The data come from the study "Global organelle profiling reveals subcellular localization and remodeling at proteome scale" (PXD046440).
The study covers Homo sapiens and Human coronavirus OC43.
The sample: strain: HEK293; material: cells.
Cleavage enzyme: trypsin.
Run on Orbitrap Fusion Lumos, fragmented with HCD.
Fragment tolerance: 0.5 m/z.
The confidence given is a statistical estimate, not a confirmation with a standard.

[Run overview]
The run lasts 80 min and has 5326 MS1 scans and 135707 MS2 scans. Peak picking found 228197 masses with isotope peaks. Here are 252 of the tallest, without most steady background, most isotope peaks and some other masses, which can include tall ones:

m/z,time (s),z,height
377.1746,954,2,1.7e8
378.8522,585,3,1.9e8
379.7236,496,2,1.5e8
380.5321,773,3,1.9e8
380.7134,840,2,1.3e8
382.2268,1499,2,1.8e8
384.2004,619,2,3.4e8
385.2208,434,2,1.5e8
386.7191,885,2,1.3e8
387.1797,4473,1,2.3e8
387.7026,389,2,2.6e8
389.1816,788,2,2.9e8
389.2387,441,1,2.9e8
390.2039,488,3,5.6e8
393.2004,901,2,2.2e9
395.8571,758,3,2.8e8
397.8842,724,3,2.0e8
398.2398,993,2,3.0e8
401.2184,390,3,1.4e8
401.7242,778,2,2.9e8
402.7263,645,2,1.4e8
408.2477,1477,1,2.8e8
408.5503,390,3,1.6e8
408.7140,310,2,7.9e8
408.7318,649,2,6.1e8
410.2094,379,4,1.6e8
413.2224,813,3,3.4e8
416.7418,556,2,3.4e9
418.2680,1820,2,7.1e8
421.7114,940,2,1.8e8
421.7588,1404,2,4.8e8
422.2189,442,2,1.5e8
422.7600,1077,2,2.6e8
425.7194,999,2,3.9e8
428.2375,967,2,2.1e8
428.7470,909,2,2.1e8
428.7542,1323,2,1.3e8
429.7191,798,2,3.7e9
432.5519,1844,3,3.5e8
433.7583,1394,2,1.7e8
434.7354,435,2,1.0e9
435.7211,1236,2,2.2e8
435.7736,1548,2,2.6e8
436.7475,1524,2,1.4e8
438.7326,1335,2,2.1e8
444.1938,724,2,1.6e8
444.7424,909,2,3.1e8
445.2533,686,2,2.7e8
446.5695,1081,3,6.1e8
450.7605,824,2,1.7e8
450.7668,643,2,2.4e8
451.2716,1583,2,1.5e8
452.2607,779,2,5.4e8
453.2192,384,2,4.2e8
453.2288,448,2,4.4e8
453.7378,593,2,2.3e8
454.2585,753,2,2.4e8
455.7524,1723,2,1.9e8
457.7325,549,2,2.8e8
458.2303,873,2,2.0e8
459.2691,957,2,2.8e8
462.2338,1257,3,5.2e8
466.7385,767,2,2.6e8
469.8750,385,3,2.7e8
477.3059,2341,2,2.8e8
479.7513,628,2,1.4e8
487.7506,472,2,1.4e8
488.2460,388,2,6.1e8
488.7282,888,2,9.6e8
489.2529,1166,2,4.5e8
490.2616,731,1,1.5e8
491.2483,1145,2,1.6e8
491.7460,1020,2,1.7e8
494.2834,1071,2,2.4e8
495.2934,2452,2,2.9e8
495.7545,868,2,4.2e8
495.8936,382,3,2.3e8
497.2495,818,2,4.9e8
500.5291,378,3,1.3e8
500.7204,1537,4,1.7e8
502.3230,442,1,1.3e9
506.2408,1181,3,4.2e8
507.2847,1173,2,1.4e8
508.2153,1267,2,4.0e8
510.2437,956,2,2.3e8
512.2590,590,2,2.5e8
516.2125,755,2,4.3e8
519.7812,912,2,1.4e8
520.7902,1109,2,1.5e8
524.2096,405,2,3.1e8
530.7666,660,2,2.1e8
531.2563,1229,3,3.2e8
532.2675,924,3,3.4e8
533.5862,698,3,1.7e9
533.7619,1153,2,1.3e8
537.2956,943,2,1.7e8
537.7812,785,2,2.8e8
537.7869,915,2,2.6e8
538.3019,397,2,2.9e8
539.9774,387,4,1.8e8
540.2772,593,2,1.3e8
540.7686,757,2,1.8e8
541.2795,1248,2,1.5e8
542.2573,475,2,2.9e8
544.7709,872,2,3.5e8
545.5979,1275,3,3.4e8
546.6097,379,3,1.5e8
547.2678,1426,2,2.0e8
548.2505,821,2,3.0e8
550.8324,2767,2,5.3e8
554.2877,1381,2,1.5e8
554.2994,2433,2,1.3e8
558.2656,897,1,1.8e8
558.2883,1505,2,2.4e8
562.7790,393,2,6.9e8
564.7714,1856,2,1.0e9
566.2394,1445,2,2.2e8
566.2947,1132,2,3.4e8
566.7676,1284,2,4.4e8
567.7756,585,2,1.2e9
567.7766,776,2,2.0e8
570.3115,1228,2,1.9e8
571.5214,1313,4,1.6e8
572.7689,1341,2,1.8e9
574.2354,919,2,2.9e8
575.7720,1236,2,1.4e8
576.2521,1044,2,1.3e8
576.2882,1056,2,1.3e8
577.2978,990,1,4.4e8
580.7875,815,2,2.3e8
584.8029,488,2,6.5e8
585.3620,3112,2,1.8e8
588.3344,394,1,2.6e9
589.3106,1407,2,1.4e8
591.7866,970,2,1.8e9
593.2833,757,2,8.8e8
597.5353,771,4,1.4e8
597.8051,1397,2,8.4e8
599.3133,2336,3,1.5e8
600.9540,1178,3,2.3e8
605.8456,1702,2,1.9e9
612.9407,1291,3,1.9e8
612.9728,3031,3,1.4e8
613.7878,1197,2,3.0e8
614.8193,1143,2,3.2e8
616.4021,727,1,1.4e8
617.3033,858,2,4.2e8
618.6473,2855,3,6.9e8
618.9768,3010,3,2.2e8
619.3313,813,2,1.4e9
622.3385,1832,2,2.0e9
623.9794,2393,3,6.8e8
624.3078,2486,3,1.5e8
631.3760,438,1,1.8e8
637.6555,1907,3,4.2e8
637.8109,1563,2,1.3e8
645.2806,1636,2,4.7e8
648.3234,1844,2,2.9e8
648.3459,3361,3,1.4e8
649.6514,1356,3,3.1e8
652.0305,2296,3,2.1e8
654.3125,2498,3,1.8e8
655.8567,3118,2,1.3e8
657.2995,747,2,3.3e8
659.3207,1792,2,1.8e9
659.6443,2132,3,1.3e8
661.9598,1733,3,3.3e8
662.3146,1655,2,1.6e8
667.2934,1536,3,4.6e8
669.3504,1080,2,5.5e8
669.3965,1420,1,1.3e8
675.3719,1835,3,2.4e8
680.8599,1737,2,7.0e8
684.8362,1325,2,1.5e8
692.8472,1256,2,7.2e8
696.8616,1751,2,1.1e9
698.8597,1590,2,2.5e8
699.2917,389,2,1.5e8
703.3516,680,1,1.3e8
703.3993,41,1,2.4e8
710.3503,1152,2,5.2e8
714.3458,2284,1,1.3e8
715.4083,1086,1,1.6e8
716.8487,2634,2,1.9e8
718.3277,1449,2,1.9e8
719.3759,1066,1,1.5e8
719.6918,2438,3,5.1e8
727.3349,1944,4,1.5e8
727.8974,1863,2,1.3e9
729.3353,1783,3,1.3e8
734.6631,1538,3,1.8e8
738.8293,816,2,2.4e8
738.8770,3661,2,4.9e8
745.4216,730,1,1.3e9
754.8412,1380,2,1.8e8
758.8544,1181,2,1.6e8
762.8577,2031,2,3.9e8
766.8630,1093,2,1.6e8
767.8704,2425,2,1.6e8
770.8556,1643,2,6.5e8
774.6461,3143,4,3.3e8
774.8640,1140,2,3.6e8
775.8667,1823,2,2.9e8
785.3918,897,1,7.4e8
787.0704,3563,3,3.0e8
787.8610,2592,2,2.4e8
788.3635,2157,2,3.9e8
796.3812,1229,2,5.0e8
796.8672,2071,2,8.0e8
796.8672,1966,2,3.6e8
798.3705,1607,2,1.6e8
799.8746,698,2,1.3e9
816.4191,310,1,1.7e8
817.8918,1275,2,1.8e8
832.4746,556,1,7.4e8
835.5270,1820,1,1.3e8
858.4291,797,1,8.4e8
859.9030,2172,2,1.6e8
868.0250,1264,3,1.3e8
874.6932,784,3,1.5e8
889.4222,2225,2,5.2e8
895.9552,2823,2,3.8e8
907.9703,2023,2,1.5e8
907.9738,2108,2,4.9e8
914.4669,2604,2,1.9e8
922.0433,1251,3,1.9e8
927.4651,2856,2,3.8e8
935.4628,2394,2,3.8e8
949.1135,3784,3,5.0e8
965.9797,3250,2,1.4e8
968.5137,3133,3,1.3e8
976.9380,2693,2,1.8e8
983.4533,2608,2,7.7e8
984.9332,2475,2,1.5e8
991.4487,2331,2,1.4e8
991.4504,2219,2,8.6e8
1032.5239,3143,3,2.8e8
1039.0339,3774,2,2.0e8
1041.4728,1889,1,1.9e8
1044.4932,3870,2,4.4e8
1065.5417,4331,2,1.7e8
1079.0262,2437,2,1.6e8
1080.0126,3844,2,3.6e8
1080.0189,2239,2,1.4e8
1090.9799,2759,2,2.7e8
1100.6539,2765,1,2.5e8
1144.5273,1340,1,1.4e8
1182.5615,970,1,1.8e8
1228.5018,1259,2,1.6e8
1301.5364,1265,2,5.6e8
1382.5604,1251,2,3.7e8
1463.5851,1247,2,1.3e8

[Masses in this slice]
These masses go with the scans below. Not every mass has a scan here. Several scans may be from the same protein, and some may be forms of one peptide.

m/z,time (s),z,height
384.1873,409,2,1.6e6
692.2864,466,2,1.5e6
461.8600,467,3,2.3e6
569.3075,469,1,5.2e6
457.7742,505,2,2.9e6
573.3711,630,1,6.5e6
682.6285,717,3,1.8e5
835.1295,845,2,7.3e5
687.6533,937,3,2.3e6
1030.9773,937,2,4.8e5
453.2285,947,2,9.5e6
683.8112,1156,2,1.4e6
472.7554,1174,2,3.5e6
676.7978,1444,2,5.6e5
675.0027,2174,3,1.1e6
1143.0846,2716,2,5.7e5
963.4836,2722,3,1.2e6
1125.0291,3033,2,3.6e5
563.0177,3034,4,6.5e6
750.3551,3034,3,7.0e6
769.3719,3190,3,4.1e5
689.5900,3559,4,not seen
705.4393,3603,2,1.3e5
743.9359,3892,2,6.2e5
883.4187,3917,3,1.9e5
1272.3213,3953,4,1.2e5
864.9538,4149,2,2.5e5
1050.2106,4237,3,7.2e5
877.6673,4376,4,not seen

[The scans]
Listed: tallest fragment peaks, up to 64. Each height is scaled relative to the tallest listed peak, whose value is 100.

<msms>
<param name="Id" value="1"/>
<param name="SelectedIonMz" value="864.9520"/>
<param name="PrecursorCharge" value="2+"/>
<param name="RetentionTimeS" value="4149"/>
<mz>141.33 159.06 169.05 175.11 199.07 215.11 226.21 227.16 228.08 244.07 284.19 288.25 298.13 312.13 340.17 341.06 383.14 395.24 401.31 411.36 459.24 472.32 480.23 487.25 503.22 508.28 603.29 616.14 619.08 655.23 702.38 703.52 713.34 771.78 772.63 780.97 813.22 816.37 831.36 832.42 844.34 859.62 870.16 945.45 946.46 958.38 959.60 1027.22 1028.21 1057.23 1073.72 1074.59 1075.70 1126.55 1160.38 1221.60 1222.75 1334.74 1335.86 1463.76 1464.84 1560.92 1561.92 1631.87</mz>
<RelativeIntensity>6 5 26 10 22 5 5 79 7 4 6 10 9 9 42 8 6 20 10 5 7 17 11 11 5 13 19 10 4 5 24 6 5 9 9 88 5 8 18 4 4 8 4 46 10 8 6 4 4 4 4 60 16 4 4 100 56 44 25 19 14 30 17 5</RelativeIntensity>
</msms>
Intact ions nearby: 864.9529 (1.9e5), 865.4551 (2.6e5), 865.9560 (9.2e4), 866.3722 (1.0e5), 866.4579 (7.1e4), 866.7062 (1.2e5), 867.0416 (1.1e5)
Peptide: PAPEIFENEVMALLR
Estimated confidence: high
Lower-ranked matches: -
Source protein: Succinate dehydrogenase assembly factor 2, mitochondrial (SDHAF2, Q9NX18)
Fragment ions: y10 at 1221.60; y13++ at 780.97; y9 at 1074.59; y10 13C at 1222.75; y8 at 945.45; y11 at 1334.74; y13 at 1560.92; b2 at 169.05; y11 13C at 1335.86; y6 at 702.38; b4 at 395.24; y5 at 603.29; y12 at 1463.76; y7 at 831.36; y13 13C at 1561.92; y4 at 472.32; y9 13C at 1075.70; y12 13C at 1464.84; b5 at 508.28; a5 at 480.23; y3 at 401.31; y2 at 288.25; y8 13C at 946.46; y1 at 175.11; y14++ at 816.37; y6 13C at 703.52; b6 at 655.23; y14 at 1631.87; y7 13C at 832.42; b10 at 1126.55

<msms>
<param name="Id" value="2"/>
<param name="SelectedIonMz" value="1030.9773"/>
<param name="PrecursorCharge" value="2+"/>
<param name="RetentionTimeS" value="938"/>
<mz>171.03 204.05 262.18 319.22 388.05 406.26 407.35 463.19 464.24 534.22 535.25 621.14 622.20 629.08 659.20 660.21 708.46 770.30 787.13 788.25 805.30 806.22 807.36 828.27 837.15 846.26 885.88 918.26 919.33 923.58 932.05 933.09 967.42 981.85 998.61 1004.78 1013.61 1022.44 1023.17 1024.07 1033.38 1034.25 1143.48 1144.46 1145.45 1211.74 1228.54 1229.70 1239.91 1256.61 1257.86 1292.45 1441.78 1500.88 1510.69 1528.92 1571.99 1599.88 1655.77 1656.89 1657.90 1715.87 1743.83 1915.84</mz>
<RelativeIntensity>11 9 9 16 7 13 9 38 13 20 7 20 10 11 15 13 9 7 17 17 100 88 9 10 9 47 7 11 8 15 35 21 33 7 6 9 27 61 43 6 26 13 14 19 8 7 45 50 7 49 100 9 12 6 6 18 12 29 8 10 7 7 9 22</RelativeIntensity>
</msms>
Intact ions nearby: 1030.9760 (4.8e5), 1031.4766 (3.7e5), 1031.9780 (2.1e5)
Peptide: VVGDRENGSDNLPSSAGSGDK
Estimated confidence: high
Lower-ranked matches: -
Source protein: Tumor protein D54 (TPD52L2, O43399)
Fragment ions: y9 at 805.30; precursor-H2O++ at 1022.44; b12 at 1256.61; y17++ at 846.26; a12 at 1228.54; y5 at 463.19; y19++ at 932.05; y7 at 621.14; y6 at 534.22; y3 at 319.22; b11 at 1143.48; y4 at 406.26; y5 13C at 464.24; a2 at 171.03; y7 13C at 622.20; b17++ at 828.27; b17 13C at 1656.89; y8 at 708.46; y2 at 262.18; b17 at 1655.77; y4-H2O at 388.05; y20++ at 981.85; b7 at 770.30; y6 13C at 535.25; b15-NH3 at 1510.69

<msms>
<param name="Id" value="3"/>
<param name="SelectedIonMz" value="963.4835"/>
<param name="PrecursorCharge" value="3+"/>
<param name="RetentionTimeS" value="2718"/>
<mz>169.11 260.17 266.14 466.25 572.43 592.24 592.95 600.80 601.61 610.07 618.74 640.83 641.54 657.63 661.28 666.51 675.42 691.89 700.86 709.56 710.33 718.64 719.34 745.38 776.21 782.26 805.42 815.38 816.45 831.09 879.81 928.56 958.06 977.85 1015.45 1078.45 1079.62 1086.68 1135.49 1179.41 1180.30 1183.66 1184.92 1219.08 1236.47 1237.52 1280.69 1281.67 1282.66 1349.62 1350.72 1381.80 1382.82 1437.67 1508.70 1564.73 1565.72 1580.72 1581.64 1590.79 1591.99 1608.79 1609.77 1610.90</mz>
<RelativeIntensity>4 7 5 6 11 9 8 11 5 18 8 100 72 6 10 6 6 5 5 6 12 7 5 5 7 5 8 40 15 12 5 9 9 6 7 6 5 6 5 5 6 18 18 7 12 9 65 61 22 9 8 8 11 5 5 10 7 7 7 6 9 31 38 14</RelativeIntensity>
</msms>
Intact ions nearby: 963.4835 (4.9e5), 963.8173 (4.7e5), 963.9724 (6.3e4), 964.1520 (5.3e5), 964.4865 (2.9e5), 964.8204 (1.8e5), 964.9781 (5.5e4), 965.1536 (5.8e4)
Peptide: DQGFRGDGGSTTGLSATPPASLPGSLTNVK
Estimated confidence: high
Lower-ranked matches: -
Source protein: Serine/threonine-protein kinase B-raf (BRAF, P15056)
Fragment ions: y13++ at 640.83; y13 at 1280.69; y13 13C at 1281.67; y8 at 815.38; b17 13C at 1609.77; b17 at 1608.79; y12 at 1183.66; y8 13C at 816.45; b13 at 1236.47; b6 or y6 at 661.28; y9 at 928.56; y12++ at 592.24; b13 13C at 1237.52; b14 at 1349.62; b14 13C at 1350.72; y14 at 1381.80; b13++ at 618.74; y10 at 1015.45; b7 at 776.21; y11 at 1086.68; b14++ at 675.42; b11 at 1078.45; b17-H2O at 1590.79; b16-H2O++ at 745.38; b12 at 1179.41; b11 13C at 1079.62

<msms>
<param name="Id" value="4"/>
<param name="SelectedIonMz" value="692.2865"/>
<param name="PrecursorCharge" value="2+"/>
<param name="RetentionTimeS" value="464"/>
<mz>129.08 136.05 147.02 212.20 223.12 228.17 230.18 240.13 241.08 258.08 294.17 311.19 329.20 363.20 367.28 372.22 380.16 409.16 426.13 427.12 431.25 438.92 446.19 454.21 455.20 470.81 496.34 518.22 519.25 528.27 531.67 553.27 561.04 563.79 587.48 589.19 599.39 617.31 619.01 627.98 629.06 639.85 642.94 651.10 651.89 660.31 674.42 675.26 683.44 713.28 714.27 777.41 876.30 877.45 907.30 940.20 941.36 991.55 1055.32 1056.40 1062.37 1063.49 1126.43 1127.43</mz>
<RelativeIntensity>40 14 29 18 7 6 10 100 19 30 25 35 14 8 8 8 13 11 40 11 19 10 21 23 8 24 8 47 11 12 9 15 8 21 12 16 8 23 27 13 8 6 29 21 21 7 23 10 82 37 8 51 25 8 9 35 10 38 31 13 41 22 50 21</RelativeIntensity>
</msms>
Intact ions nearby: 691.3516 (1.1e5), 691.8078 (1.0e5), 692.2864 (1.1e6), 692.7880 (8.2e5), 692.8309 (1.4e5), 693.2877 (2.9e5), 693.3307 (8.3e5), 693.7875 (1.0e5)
Peptide: EQADYC[+57.0215]VSHM[+15.9949]K
Estimated confidence: high
Lower-ranked matches: -
Source protein: Spectrin alpha chain, non-erythrocytic 1 (SPTAN1, Q13813)
Fragment ions: b2-H2O at 240.13; precursor-H2O++ at 683.44; y6 at 777.41; y9 at 1126.43; y4 at 518.22; y1-H2O at 129.08; b4-H2O at 426.13; y7 at 940.20; b3-H2O at 311.19; y8 at 1055.32; b2 at 258.08; y1 at 147.02; y2 at 294.17; y7++ at 470.81; y5 at 617.31; y9 13C at 1127.43; y9++ at 563.79; y3 at 431.25; b5-H2O at 589.19; b3 at 329.20; Imm-Y at 136.05; y8 13C at 1056.40; y10++ at 627.98; y8++ at 528.27; y4 13C at 519.25; y7 13C at 941.36; a2 at 230.18

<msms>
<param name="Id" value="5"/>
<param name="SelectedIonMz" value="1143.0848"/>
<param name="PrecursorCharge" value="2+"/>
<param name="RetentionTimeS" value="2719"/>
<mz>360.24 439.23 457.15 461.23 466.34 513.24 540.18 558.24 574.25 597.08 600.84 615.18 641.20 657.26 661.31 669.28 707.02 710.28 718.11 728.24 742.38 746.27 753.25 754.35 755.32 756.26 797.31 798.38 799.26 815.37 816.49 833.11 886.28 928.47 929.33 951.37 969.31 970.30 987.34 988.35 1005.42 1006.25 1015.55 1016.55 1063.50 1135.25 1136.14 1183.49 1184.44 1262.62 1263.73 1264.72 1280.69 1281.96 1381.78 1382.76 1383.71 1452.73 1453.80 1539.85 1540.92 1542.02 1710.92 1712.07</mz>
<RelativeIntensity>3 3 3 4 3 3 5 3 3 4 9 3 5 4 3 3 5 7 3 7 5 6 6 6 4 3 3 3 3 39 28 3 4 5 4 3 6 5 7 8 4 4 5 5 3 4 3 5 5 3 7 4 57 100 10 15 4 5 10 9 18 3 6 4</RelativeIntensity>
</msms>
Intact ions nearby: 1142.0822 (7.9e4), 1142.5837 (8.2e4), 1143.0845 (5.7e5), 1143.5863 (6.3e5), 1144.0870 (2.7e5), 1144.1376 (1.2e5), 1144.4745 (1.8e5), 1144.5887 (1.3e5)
Against scan 3, this peptide measures about 603.27 Da lighter. Shared peaks include that scan's y8, y9, y10, y13 and y14. Shifted by that mass: that scan's b14 to 746.27 (b9 here), b17 to 1005.42 (b12 here).
Peptide: GDGGSTTGLSATPPASLPGSLTNVK
Estimated confidence: high
Lower-ranked matches: -
Source protein: Serine/threonine-protein kinase B-raf (BRAF, P15056)
Fragment ions: y13 at 1280.69; y8 at 815.37; y14 at 1381.78; y16 at 1539.85; b12-H2O at 987.34; b9-H2O at 728.24; y13-NH3 at 1263.73; b9 at 746.27; y9 at 928.47; y10 at 1015.55; y4 at 461.23; b12 at 1005.42; y9 13C at 929.33; y13-NH3 13C at 1264.72; b11-H2O at 886.28; y6 at 661.31; y13-H2O at 1262.62; y3 at 360.24; y8-H2O at 797.31; b8-H2O at 615.18; b6-H2O at 457.15; b7-H2O at 558.24; y5 at 574.25

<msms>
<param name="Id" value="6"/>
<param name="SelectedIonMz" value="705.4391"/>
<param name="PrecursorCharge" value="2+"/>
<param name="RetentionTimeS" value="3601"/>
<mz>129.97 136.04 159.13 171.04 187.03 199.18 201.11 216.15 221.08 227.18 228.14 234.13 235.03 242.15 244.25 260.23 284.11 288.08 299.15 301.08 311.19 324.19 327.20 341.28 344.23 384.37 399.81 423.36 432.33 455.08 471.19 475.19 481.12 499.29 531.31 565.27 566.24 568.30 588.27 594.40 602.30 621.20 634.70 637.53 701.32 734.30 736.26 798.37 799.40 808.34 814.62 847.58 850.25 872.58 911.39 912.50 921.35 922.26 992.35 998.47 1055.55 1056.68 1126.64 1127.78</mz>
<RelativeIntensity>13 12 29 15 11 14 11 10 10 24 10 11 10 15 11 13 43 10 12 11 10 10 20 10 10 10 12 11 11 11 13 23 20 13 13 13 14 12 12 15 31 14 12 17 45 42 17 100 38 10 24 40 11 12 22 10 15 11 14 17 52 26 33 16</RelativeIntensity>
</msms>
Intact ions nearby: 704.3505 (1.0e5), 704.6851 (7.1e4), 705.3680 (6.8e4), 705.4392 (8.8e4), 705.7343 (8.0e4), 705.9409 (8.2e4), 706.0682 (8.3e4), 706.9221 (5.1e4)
Peptide: LGLAGSIPLILQSK
Estimated confidence: high
Lower-ranked matches: -
Source protein: Acetyl-coenzyme A transporter 1 (SLC33A1, O00400)
Fragment ions: y7 at 798.37; y10 at 1055.55; y6 at 701.32; b3 at 284.11; y7 13C at 799.40; y11 at 1126.64; y10 13C at 1056.68; y4 at 475.19; y8 at 911.39; a4 at 327.20; b6-H2O at 481.12; y9 at 998.47; y11 13C at 1127.78; b2 at 171.04; a6 at 471.19; y1-NH3 at 129.97; b6 at 499.29; y7++ at 399.81; y5 at 588.27; y2 at 234.13; y8 13C at 912.50

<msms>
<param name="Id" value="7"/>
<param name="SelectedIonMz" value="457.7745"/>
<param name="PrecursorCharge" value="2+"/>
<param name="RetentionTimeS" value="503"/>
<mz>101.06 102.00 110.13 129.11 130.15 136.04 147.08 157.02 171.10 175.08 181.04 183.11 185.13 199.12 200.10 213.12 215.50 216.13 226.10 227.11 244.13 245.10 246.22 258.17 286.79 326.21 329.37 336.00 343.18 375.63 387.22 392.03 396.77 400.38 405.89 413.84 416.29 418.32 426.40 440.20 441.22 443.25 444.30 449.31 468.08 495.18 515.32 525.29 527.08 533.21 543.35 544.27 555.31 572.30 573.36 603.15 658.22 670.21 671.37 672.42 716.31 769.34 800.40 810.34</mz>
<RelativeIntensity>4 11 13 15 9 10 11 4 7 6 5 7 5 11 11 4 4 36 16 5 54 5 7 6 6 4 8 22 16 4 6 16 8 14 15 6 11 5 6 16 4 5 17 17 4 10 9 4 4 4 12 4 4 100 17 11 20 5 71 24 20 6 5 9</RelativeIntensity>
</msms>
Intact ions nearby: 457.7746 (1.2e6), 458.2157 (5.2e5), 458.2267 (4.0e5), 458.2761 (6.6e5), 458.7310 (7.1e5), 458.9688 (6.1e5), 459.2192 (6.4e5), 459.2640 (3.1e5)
Peptide: NEVGVLRK
Estimated confidence: high
Lower-ranked matches: -
Source protein: Serine/threonine-protein kinase B-raf (BRAF, P15056)
Fragment ions: y5 at 572.30; y6 at 671.37; b2 at 244.13; a2 at 216.13; y6 13C at 672.42; y5 13C at 573.36; b3 at 343.18; b2-H2O at 226.10; y1-H2O at 129.11; y1 at 147.08; y3 at 416.29; y4 at 515.32; y5++ at 286.79; y4++ at 258.17; y7 at 800.40; y5-NH3 at 555.31; b3-NH3 at 326.21

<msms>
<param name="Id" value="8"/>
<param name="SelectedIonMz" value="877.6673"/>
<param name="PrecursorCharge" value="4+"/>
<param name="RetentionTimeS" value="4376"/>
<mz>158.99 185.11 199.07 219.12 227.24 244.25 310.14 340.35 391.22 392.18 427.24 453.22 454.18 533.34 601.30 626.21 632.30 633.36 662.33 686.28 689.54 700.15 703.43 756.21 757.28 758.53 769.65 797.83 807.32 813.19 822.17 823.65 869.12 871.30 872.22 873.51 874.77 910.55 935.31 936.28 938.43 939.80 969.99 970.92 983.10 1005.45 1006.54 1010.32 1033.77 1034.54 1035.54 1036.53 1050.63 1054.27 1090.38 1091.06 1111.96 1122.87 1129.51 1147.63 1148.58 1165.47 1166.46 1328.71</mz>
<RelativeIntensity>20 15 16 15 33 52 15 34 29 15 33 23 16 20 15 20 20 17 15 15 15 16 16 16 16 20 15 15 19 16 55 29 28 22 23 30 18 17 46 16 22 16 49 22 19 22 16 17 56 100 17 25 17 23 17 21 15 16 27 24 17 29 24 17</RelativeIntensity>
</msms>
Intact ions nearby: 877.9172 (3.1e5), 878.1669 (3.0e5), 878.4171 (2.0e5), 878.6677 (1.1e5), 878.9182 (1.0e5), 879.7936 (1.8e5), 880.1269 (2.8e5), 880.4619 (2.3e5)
Peptide: C[+57.0215]TLEAGAM[+15.9949]TFHYIIEQGVC[+57.0215]YLVLC[+57.0215]EAAFPK
Estimated confidence: fairly high
Lower-ranked matches: -
Source protein: Vesicle-trafficking protein SEC22b (SEC22B, O75396)
Fragment ions: y9 at 1034.54; y2 at 244.25; b17++ at 969.99; y8 at 935.31; precursor-H2O++++ at 873.51; y3 at 391.22; y10 at 1147.63; y5 at 533.34; b6 at 632.30; y9 13C at 1035.54; y10 13C at 1148.58; b7 at 703.43; y8 13C at 936.28; y6 at 662.33

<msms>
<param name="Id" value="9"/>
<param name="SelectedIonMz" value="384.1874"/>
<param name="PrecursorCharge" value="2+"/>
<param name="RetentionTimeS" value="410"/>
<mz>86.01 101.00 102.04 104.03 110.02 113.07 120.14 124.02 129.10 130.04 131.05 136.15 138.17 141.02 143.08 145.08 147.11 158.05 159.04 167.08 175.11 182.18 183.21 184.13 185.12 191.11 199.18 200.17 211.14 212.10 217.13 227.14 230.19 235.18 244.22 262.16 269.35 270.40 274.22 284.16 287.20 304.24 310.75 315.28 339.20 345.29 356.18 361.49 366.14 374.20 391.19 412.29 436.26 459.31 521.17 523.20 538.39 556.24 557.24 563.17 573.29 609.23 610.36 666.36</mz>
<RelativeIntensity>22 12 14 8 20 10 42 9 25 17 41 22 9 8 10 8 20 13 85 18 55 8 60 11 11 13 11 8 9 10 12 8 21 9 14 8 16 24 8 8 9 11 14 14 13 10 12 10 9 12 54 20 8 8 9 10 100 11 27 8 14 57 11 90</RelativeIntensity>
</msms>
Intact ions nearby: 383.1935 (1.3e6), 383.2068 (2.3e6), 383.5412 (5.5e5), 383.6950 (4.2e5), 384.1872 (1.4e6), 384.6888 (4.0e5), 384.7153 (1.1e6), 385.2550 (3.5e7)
Peptide: TGAFSER
Estimated confidence: high
Lower-ranked matches: -
Source protein: Ras-related protein Rab-43 (RAB43, Q86YS6)
Fragment ions: y4 at 538.39; y6 at 666.36; b2 at 159.04; y5 at 609.23; y1 at 175.11; y3 at 391.19; Imm-F at 120.14; a2 at 131.05; b3 at 230.19; y1-NH3 at 158.05; y3-NH3 at 374.20; y5 13C at 610.36; y2 at 304.24; b3-H2O at 212.10; b2-H2O at 141.02

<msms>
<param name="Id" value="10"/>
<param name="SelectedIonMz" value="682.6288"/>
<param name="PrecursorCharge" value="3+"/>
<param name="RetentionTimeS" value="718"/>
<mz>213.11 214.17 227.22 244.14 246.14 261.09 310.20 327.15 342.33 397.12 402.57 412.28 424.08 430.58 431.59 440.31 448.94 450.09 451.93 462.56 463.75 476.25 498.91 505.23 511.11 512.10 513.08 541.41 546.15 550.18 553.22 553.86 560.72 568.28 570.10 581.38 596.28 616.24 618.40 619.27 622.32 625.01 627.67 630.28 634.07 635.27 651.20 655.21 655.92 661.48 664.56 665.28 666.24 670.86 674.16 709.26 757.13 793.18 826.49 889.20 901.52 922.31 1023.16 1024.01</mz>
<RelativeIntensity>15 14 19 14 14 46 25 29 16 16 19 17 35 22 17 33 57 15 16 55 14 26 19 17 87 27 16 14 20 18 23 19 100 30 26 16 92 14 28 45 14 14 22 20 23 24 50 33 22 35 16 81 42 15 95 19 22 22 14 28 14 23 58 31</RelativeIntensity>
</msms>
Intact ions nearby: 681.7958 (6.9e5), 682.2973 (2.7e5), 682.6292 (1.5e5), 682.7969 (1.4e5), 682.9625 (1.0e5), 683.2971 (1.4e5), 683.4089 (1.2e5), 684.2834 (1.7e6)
Peptide: [+42.0106]-TTSHM[+15.9949]NGHVTEESDSEVK
Estimated confidence: high
Lower-ranked matches: -
Source protein: Protein PALS1 (PALS1, Q8N3R9)
Fragment ions: y9 or b9 at 1023.16; b8++ at 462.56; y8 at 922.31; y7 at 793.18; y11++ at 630.28; y7++ at 397.12; y2 at 246.14; b5 at 616.24; y16++ at 901.52

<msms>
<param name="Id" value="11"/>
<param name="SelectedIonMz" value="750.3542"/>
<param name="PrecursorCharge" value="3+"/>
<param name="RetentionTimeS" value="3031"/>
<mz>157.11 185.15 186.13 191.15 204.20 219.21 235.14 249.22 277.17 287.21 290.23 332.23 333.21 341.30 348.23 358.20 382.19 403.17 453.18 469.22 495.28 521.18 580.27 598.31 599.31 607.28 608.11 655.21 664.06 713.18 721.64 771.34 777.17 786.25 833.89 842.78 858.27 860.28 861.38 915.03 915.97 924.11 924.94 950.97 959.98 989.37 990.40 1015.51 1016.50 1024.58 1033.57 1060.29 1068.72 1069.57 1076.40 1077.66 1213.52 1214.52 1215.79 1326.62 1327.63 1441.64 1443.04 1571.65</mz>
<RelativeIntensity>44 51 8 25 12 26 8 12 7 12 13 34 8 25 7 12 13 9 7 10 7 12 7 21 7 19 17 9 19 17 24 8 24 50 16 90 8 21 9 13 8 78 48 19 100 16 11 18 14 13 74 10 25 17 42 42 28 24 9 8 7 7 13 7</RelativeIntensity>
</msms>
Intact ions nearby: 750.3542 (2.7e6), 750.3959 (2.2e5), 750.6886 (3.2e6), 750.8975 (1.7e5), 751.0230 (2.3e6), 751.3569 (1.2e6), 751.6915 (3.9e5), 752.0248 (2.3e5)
Peptide: LAFAYLEDLHSEFDEQHGK
Estimated confidence: high
Lower-ranked matches: -
Source protein: Vesicle-trafficking protein SEC22b (SEC22B, O75396)
Fragment ions: y14++ at 842.78; y15++ at 924.11; b2 at 185.15; y13++ at 786.25; a2 at 157.11; y9 at 1076.40; b3 at 332.23; y10 at 1213.52; y3 at 341.30; y18++ at 1068.72; y10 13C at 1214.52; y12++ at 721.64; y5 at 598.31; y7 at 860.28; y10++ at 607.28; y11++ at 664.06; y8 at 989.37; y15-H2O++ at 915.03; y2 at 204.20; y8 13C at 990.40; y4 at 469.22; b4 at 403.17; y7 13C at 861.38; y4++ at 235.14; y11 at 1326.62; y11 13C at 1327.63; y12 at 1441.64; y5-H2O at 580.27; y6-H2O++ at 348.23; y8++ at 495.28; y5 13C at 599.31

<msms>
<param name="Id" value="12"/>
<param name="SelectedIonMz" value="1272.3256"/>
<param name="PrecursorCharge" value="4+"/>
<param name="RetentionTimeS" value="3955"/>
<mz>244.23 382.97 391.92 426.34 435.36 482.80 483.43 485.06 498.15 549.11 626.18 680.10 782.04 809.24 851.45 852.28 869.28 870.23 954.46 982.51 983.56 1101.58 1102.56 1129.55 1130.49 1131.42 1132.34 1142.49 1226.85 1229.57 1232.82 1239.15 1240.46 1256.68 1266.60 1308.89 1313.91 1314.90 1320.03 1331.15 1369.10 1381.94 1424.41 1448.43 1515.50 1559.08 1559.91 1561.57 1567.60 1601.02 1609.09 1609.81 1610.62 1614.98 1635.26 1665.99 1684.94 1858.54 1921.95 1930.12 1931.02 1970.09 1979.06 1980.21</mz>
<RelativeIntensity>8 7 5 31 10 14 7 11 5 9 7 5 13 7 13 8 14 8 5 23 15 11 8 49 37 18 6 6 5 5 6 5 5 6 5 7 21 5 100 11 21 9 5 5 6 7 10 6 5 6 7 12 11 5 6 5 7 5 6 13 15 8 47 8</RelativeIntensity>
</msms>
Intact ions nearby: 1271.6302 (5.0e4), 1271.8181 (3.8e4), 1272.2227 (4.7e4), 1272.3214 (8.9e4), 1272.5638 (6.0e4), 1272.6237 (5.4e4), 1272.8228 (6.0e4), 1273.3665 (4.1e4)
Peptide: no peptide assigned

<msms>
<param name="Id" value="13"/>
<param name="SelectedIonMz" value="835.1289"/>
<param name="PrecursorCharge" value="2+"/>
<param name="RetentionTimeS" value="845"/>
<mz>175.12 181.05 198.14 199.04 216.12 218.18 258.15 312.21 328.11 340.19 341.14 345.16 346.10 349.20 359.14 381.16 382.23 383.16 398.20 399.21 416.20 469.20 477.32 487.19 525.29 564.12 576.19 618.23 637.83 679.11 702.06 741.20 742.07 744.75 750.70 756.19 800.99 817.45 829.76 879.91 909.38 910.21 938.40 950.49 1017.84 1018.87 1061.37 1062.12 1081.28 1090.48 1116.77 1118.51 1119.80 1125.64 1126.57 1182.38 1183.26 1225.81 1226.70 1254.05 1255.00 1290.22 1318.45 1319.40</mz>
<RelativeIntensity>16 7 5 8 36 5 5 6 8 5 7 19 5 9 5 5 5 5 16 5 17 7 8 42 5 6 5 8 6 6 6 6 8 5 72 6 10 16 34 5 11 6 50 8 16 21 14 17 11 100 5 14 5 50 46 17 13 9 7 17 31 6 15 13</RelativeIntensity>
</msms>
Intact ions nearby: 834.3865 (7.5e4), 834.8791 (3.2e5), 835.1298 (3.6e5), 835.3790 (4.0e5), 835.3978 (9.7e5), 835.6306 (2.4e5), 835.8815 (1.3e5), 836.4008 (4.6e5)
Peptide: no confident match

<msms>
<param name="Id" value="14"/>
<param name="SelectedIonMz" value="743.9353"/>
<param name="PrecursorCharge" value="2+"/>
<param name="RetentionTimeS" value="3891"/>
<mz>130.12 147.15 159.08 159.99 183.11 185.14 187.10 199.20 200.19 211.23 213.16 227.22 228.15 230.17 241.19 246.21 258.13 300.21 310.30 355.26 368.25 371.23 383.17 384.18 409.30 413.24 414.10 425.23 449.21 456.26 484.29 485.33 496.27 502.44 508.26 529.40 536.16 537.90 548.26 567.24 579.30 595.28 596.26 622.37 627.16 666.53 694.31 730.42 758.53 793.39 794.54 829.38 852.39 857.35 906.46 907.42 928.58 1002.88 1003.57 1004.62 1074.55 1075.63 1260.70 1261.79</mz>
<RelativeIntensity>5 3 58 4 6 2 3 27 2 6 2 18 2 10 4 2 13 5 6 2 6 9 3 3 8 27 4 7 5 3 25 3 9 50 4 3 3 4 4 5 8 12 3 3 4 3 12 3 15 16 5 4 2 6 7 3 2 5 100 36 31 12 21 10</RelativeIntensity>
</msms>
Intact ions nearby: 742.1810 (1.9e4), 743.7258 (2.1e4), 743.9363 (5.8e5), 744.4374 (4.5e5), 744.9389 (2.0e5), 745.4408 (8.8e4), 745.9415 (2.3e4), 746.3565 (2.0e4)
Peptide: LLWAPLVDAVYVK
Estimated confidence: high
Lower-ranked matches: -
Source protein: Acetyl-coenzyme A transporter 1 (SLC33A1, O00400)
Fragment ions: y9 at 1003.57; Imm-W at 159.08; y9++ at 502.44; y9 13C at 1004.62; y10 at 1074.55; a2 at 199.20; b3 at 413.24; b4 at 484.29; y11 at 1260.70; b2 at 227.22; y7 at 793.39; y6 at 694.31; y10 13C at 1075.63; y11 13C at 1261.79; y5 at 579.30; y3 at 409.30; y8 at 906.46; y1-NH3 at 130.12; y7 13C at 794.54; y10++ at 537.90; b3 13C at 414.10; y4 at 508.26; a4 at 456.26; b4 13C at 485.33; y1 at 147.15; y8 13C at 907.42; y2 at 246.21

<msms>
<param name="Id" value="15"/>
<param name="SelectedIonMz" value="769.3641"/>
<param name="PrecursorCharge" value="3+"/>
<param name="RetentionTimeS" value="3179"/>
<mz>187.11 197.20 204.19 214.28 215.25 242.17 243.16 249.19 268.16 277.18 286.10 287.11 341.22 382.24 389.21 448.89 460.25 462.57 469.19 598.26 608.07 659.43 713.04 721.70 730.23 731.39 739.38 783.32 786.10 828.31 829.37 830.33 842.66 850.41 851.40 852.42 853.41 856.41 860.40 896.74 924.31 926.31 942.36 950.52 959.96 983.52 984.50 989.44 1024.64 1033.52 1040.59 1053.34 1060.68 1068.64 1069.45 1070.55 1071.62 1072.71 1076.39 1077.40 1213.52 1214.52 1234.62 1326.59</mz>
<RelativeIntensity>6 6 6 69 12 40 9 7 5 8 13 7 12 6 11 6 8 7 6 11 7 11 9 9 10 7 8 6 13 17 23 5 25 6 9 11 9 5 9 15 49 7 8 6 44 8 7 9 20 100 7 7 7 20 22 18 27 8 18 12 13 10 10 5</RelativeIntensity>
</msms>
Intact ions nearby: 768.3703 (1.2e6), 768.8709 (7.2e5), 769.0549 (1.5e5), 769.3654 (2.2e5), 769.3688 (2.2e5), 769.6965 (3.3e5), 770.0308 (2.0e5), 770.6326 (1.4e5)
Relative to scan 11, this peptide measures about 57.03 Da heavier. The peaks in common include scan 11's y9, y10, y11, y12++, y13++, y14++, y15++ and y18++. Shifted by that mass: that scan's b2 to 242.17, b3 to 389.21, b4 to 460.25.
Peptide: [+57.0215]-LAFAYLEDLHSEFDEQHGK
Estimated confidence: medium
Lower-ranked matches: -
Source protein: Vesicle-trafficking protein SEC22b (SEC22B, O75396), if the peptide is right
Fragment ions: a2 at 214.28; y15++ at 924.31; b2 at 242.17; b18-H2O++ at 1071.62; y14++ at 842.66; y18++ at 1068.64; y9 at 1076.39; y13++ at 786.10; y10 at 1213.52; y9 13C at 1077.40; y3 at 341.22; b3 at 389.21; b11++ at 659.43; y5 at 598.26; y10 13C at 1214.52; y8 at 989.44; y18+++ or y12-NH3++ at 713.04; y12++ at 721.70; y7 at 860.40; b16++ at 983.52; b4 at 460.25; y16-H2O++ at 950.52; y2-NH3 at 187.11; y4 at 469.19; y2 at 204.19; y11 at 1326.59

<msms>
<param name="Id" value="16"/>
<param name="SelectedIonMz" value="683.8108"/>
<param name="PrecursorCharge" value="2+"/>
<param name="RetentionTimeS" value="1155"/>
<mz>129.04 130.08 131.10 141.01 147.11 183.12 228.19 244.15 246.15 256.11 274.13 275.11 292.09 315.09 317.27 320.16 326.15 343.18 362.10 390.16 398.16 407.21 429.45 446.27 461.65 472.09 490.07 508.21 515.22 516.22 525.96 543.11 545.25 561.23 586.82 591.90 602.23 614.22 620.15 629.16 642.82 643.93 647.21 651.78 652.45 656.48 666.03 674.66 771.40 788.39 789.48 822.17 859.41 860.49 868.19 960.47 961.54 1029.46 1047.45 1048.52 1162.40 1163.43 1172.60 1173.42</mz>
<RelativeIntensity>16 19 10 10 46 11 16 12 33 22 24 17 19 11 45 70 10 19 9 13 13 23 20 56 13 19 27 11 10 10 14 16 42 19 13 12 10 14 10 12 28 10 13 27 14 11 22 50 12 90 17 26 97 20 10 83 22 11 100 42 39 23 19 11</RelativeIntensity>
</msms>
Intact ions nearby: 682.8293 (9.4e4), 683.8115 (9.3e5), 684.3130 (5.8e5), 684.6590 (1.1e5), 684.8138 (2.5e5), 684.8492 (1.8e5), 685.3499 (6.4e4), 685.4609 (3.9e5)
Peptide: [+57.0215]-M[+15.9949]DSTANEVEAVK
Estimated confidence: fairly high
Lower-ranked matches: -
Source protein: Protein disulfide-isomerase (P4HB, P07237)
Fragment ions: y10 at 1047.45; y8 at 859.41; y7 at 788.39; y9 at 960.47; b2 at 320.16; y4 at 446.27; precursor-H2O++ at 674.66; y1 at 147.11; y3 at 317.27; y5 at 545.25; y10 13C at 1048.52; y11 at 1162.40; y2 at 246.15; b4-H2O at 490.07; b7 at 822.17; b3 at 407.21; y11 13C at 1163.43; y9 13C at 961.54; y8 13C at 860.49; a2 at 292.09; y1-NH3 at 130.08; b5-H2O at 561.23; y7 13C at 789.48; y1-H2O at 129.04; y2-H2O at 228.19; y7-NH3 at 771.40; y10-H2O at 1029.46; b4 at 508.21

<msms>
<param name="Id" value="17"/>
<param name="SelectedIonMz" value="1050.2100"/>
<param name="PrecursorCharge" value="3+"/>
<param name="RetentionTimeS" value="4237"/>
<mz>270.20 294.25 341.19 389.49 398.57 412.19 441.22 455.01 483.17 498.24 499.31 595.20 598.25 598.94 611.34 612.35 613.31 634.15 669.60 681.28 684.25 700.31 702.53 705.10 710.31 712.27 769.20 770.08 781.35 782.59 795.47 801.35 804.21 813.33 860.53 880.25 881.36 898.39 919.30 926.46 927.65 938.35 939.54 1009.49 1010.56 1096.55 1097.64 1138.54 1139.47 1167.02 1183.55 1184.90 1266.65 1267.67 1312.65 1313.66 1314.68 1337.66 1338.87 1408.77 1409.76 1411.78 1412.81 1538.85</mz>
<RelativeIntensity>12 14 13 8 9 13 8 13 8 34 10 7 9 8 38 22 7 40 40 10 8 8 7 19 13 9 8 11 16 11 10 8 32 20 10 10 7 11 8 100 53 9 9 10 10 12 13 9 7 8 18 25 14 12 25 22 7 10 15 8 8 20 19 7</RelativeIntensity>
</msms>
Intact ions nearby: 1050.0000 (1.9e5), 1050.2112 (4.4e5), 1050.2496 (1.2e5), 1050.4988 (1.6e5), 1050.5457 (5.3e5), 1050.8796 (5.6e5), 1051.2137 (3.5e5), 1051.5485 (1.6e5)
Peptide: [+57.0215]-RTGPAATTLPDGAAAESLVESSEVAVIGFFK
Estimated confidence: low
Lower-ranked matches: -
Source protein: Protein disulfide-isomerase (P4HB, P07237), if the peptide is right
Fragment ions: b9 at 926.46; b9 13C at 927.65; b13++ at 634.15; b14++ at 669.60; y5 or b6 at 611.34; y4 at 498.24; b24++ at 1184.90; y12 at 1312.65; y12 13C at 1313.66; y13 at 1411.78; b8 or b17++ at 813.33; b15++ at 705.10; y13 13C at 1412.81; y11 at 1183.55; y7 at 781.35; y2 at 294.25; b13 at 1266.65; y6 at 710.31; b13 13C at 1267.67; y10 at 1096.55; b14 at 1337.66; y4 13C at 499.31; b18-H2O++ at 860.53; y9 at 1009.49; b8-H2O at 795.47; b7 at 712.27; b12++ at 598.25; b11 at 1138.54; y3 at 441.22; b15 at 1408.77; b19++ at 919.30; b16++ at 769.20; b11 13C at 1139.47

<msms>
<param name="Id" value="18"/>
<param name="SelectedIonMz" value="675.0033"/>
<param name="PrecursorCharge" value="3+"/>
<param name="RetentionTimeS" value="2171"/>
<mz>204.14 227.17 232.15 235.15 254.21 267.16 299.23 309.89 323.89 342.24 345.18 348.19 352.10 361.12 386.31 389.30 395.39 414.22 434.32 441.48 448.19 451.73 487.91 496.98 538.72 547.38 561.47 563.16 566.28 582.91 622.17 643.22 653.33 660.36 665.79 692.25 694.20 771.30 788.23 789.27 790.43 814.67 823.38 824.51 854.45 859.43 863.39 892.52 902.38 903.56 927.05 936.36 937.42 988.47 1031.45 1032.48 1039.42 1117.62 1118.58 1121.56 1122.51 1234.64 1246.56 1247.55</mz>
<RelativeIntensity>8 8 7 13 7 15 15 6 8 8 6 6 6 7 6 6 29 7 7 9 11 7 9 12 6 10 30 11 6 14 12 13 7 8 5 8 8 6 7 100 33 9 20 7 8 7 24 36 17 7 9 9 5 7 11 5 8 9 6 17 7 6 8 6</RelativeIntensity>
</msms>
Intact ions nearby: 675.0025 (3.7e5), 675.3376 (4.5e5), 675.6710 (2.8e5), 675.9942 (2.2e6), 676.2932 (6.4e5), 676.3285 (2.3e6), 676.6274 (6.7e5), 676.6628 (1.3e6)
Peptide: [+57.0215]-IKPHLMSQELPEDWDK
Estimated confidence: medium
Lower-ranked matches: -
Source protein: Protein disulfide-isomerase (P4HB, P07237), if the peptide is right
Fragment ions: y6 at 789.27; y6 13C at 790.43; b9++ at 561.47; y6++ at 395.39; y14++ at 863.39; y7 at 902.38; b9 at 1121.56; b4++ at 267.16; b2 at 299.23; b8++ at 496.98; y4 at 563.16; y3 at 448.19; y8 at 1031.45; y13++ at 814.67; y15++ at 927.05; b8-H2O++ or b12+++ at 487.91; b5++ at 323.89; y5 at 692.25; y10 at 1246.56; y7++ at 451.73; y7 13C at 903.56; b9 13C at 1122.51; b10 at 1234.64; b6++ at 389.30; y6-H2O at 771.30; y10 13C at 1247.55; y8 13C at 1032.48

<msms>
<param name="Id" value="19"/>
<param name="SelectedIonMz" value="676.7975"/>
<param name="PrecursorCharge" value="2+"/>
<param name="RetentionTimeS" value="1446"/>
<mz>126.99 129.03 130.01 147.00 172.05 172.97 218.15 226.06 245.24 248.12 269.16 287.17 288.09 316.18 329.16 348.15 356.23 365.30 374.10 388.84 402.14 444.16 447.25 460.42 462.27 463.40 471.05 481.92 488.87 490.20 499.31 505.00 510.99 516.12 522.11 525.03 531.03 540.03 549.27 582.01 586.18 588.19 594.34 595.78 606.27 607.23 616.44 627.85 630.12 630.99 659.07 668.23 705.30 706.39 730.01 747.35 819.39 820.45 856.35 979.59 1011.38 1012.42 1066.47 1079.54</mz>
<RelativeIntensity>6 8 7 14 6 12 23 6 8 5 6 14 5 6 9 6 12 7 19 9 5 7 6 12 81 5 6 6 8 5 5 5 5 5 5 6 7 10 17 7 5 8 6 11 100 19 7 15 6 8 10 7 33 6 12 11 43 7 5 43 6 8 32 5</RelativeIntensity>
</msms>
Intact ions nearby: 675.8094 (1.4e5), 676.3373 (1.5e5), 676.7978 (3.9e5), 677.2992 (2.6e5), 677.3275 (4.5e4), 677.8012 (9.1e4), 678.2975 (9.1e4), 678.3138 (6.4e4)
Peptide: DGNSC[+57.0215]NVGSPFAK
Estimated confidence: high
Lower-ranked matches: -
Source protein: DNA polymerase subunit gamma-1 (POLG, P54098)
Fragment ions: y6 at 606.27; y4 at 462.27; y9 at 979.59; y8 at 819.39; y7 at 705.30; y10 at 1066.47; y2 at 218.15; b4 at 374.10; y6 13C at 607.23; y5 at 549.27; b3 at 287.17; y1 at 147.00; b4-H2O at 356.23; b2 at 172.97; b7 at 747.35; y1-H2O at 129.03; y4-H2O at 444.16; y8 13C at 820.45; y3 at 365.30; y7 13C at 706.39; b3-H2O at 269.16; y3-NH3 at 348.15; b6-H2O at 630.12; y9++ at 490.20; b5-H2O at 516.12; y4 13C at 463.40

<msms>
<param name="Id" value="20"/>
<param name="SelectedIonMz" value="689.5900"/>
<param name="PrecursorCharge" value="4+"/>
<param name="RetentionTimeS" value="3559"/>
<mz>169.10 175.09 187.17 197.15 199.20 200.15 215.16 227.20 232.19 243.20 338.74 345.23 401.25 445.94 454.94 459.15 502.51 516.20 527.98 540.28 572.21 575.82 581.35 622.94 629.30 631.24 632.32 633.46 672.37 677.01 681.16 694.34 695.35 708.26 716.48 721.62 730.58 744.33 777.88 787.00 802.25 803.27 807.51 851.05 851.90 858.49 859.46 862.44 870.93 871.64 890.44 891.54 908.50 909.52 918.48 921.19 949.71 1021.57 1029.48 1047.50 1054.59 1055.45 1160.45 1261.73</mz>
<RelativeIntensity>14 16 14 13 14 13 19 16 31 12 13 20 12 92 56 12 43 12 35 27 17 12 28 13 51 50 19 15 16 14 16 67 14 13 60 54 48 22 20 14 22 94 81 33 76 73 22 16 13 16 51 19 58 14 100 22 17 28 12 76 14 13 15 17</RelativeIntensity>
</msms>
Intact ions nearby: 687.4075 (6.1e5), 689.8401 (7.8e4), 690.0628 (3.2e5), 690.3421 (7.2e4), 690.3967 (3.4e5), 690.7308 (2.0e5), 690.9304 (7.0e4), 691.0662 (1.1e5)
Peptide: unknown

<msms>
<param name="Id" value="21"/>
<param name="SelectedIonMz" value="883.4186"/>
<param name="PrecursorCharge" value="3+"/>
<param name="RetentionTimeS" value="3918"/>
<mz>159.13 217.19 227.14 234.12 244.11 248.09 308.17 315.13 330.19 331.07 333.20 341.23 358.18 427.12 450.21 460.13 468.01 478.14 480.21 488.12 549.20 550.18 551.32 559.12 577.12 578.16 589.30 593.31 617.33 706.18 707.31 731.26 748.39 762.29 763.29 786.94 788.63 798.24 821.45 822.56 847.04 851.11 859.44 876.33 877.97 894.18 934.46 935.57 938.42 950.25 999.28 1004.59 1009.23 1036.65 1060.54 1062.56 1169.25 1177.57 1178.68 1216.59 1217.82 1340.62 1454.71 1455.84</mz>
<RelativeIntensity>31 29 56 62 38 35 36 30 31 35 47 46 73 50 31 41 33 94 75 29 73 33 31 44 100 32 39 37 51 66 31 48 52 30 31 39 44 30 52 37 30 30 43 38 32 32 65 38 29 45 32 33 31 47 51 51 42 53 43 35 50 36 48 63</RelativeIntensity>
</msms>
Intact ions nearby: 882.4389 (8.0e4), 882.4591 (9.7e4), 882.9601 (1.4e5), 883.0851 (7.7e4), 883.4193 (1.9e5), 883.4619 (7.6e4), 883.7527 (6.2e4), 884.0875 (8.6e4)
Peptide: C[+57.0215]STEVPLM[+15.9949]C[+57.0215]VNYDQLDLLFVSK at M+1
Estimated confidence: fairly high
Lower-ranked matches: -
Source protein: Serine/threonine-protein kinase B-raf (BRAF, P15056)
Fragment ions: b5 at 577.12; b4 at 478.14; y4 at 480.21; y8 at 934.46; y2 at 234.12; y10 at 1177.57; y7 at 821.45; y9 at 1062.56; y12 at 1454.71; y3 at 333.20; y10 13C at 1178.68; b4-H2O at 460.13; y8 13C at 935.57; y5 at 593.31; y11 at 1340.62; b3-H2O at 331.07; b2 at 248.09; b5 13C at 578.16; y2-NH3 at 217.19

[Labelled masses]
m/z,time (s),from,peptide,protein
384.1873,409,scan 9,TGAFSER,RAB43
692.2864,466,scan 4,EQADYC[+57.0215]VSHM[+15.9949]K,SPTAN1
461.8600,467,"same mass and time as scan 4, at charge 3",EQADYC[+57.0215]VSHM[+15.9949]K,SPTAN1
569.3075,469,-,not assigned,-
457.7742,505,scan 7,NEVGVLRK,BRAF
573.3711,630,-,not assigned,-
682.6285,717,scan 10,[+42.0106]-TTSHM[+15.9949]NGHVTEESDSEVK,PALS1
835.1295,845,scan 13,not assigned,-
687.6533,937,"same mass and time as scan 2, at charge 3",VVGDRENGSDNLPSSAGSGDK,TPD52L2
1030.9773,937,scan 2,VVGDRENGSDNLPSSAGSGDK,TPD52L2
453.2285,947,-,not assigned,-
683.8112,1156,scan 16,[+57.0215]-M[+15.9949]DSTANEVEAVK,P4HB
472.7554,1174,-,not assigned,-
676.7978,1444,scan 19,DGNSC[+57.0215]NVGSPFAK,POLG
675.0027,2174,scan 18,[+57.0215]-IKPHLMSQELPEDWDK (uncertain),"P4HB, if the peptide is right"
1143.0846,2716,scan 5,GDGGSTTGLSATPPASLPGSLTNVK,BRAF
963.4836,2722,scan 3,DQGFRGDGGSTTGLSATPPASLPGSLTNVK,BRAF
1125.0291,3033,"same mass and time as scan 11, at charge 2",LAFAYLEDLHSEFDEQHGK,SEC22B
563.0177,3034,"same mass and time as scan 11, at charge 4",LAFAYLEDLHSEFDEQHGK,SEC22B
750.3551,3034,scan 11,LAFAYLEDLHSEFDEQHGK,SEC22B
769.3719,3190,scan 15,[+57.0215]-LAFAYLEDLHSEFDEQHGK (uncertain),"SEC22B, if the peptide is right"
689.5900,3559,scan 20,not assigned,-
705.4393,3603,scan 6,LGLAGSIPLILQSK,SLC33A1
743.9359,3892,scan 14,LLWAPLVDAVYVK,SLC33A1
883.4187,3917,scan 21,C[+57.0215]STEVPLM[+15.9949]C[+57.0215]VNYDQLDLLFVSK at M+1,BRAF
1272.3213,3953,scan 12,not assigned,-
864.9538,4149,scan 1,PAPEIFENEVMALLR,SDHAF2
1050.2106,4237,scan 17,[+57.0215]-RTGPAATTLPDGAAAESLVESSEVAVIGFFK (only a guess),"P4HB, if the peptide is right"
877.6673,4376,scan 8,C[+57.0215]TLEAGAM[+15.9949]TFHYIIEQGVC[+57.0215]YLVLC[+57.0215]EAAFPK,SEC22B

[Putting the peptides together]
- Scans 3, 5, 7 and 21: 4 peptides of Serine/threonine-protein kinase B-raf (BRAF, P15056). These scans cover residues 272-293, 385-414 and 500-507 of its 766 residues.
- Scans 6 and 14: 2 peptides of Acetyl-coenzyme A transporter 1 (SLC33A1, O00400). These scans cover residues 89-102 and 123-135 of its 549 residues.
- Scans 8 and 11: 2 peptides of Vesicle-trafficking protein SEC22b (SEC22B, O75396). These scans cover residues 52-81 and 83-101 of its 215 residues. Scan 15 may belong here too.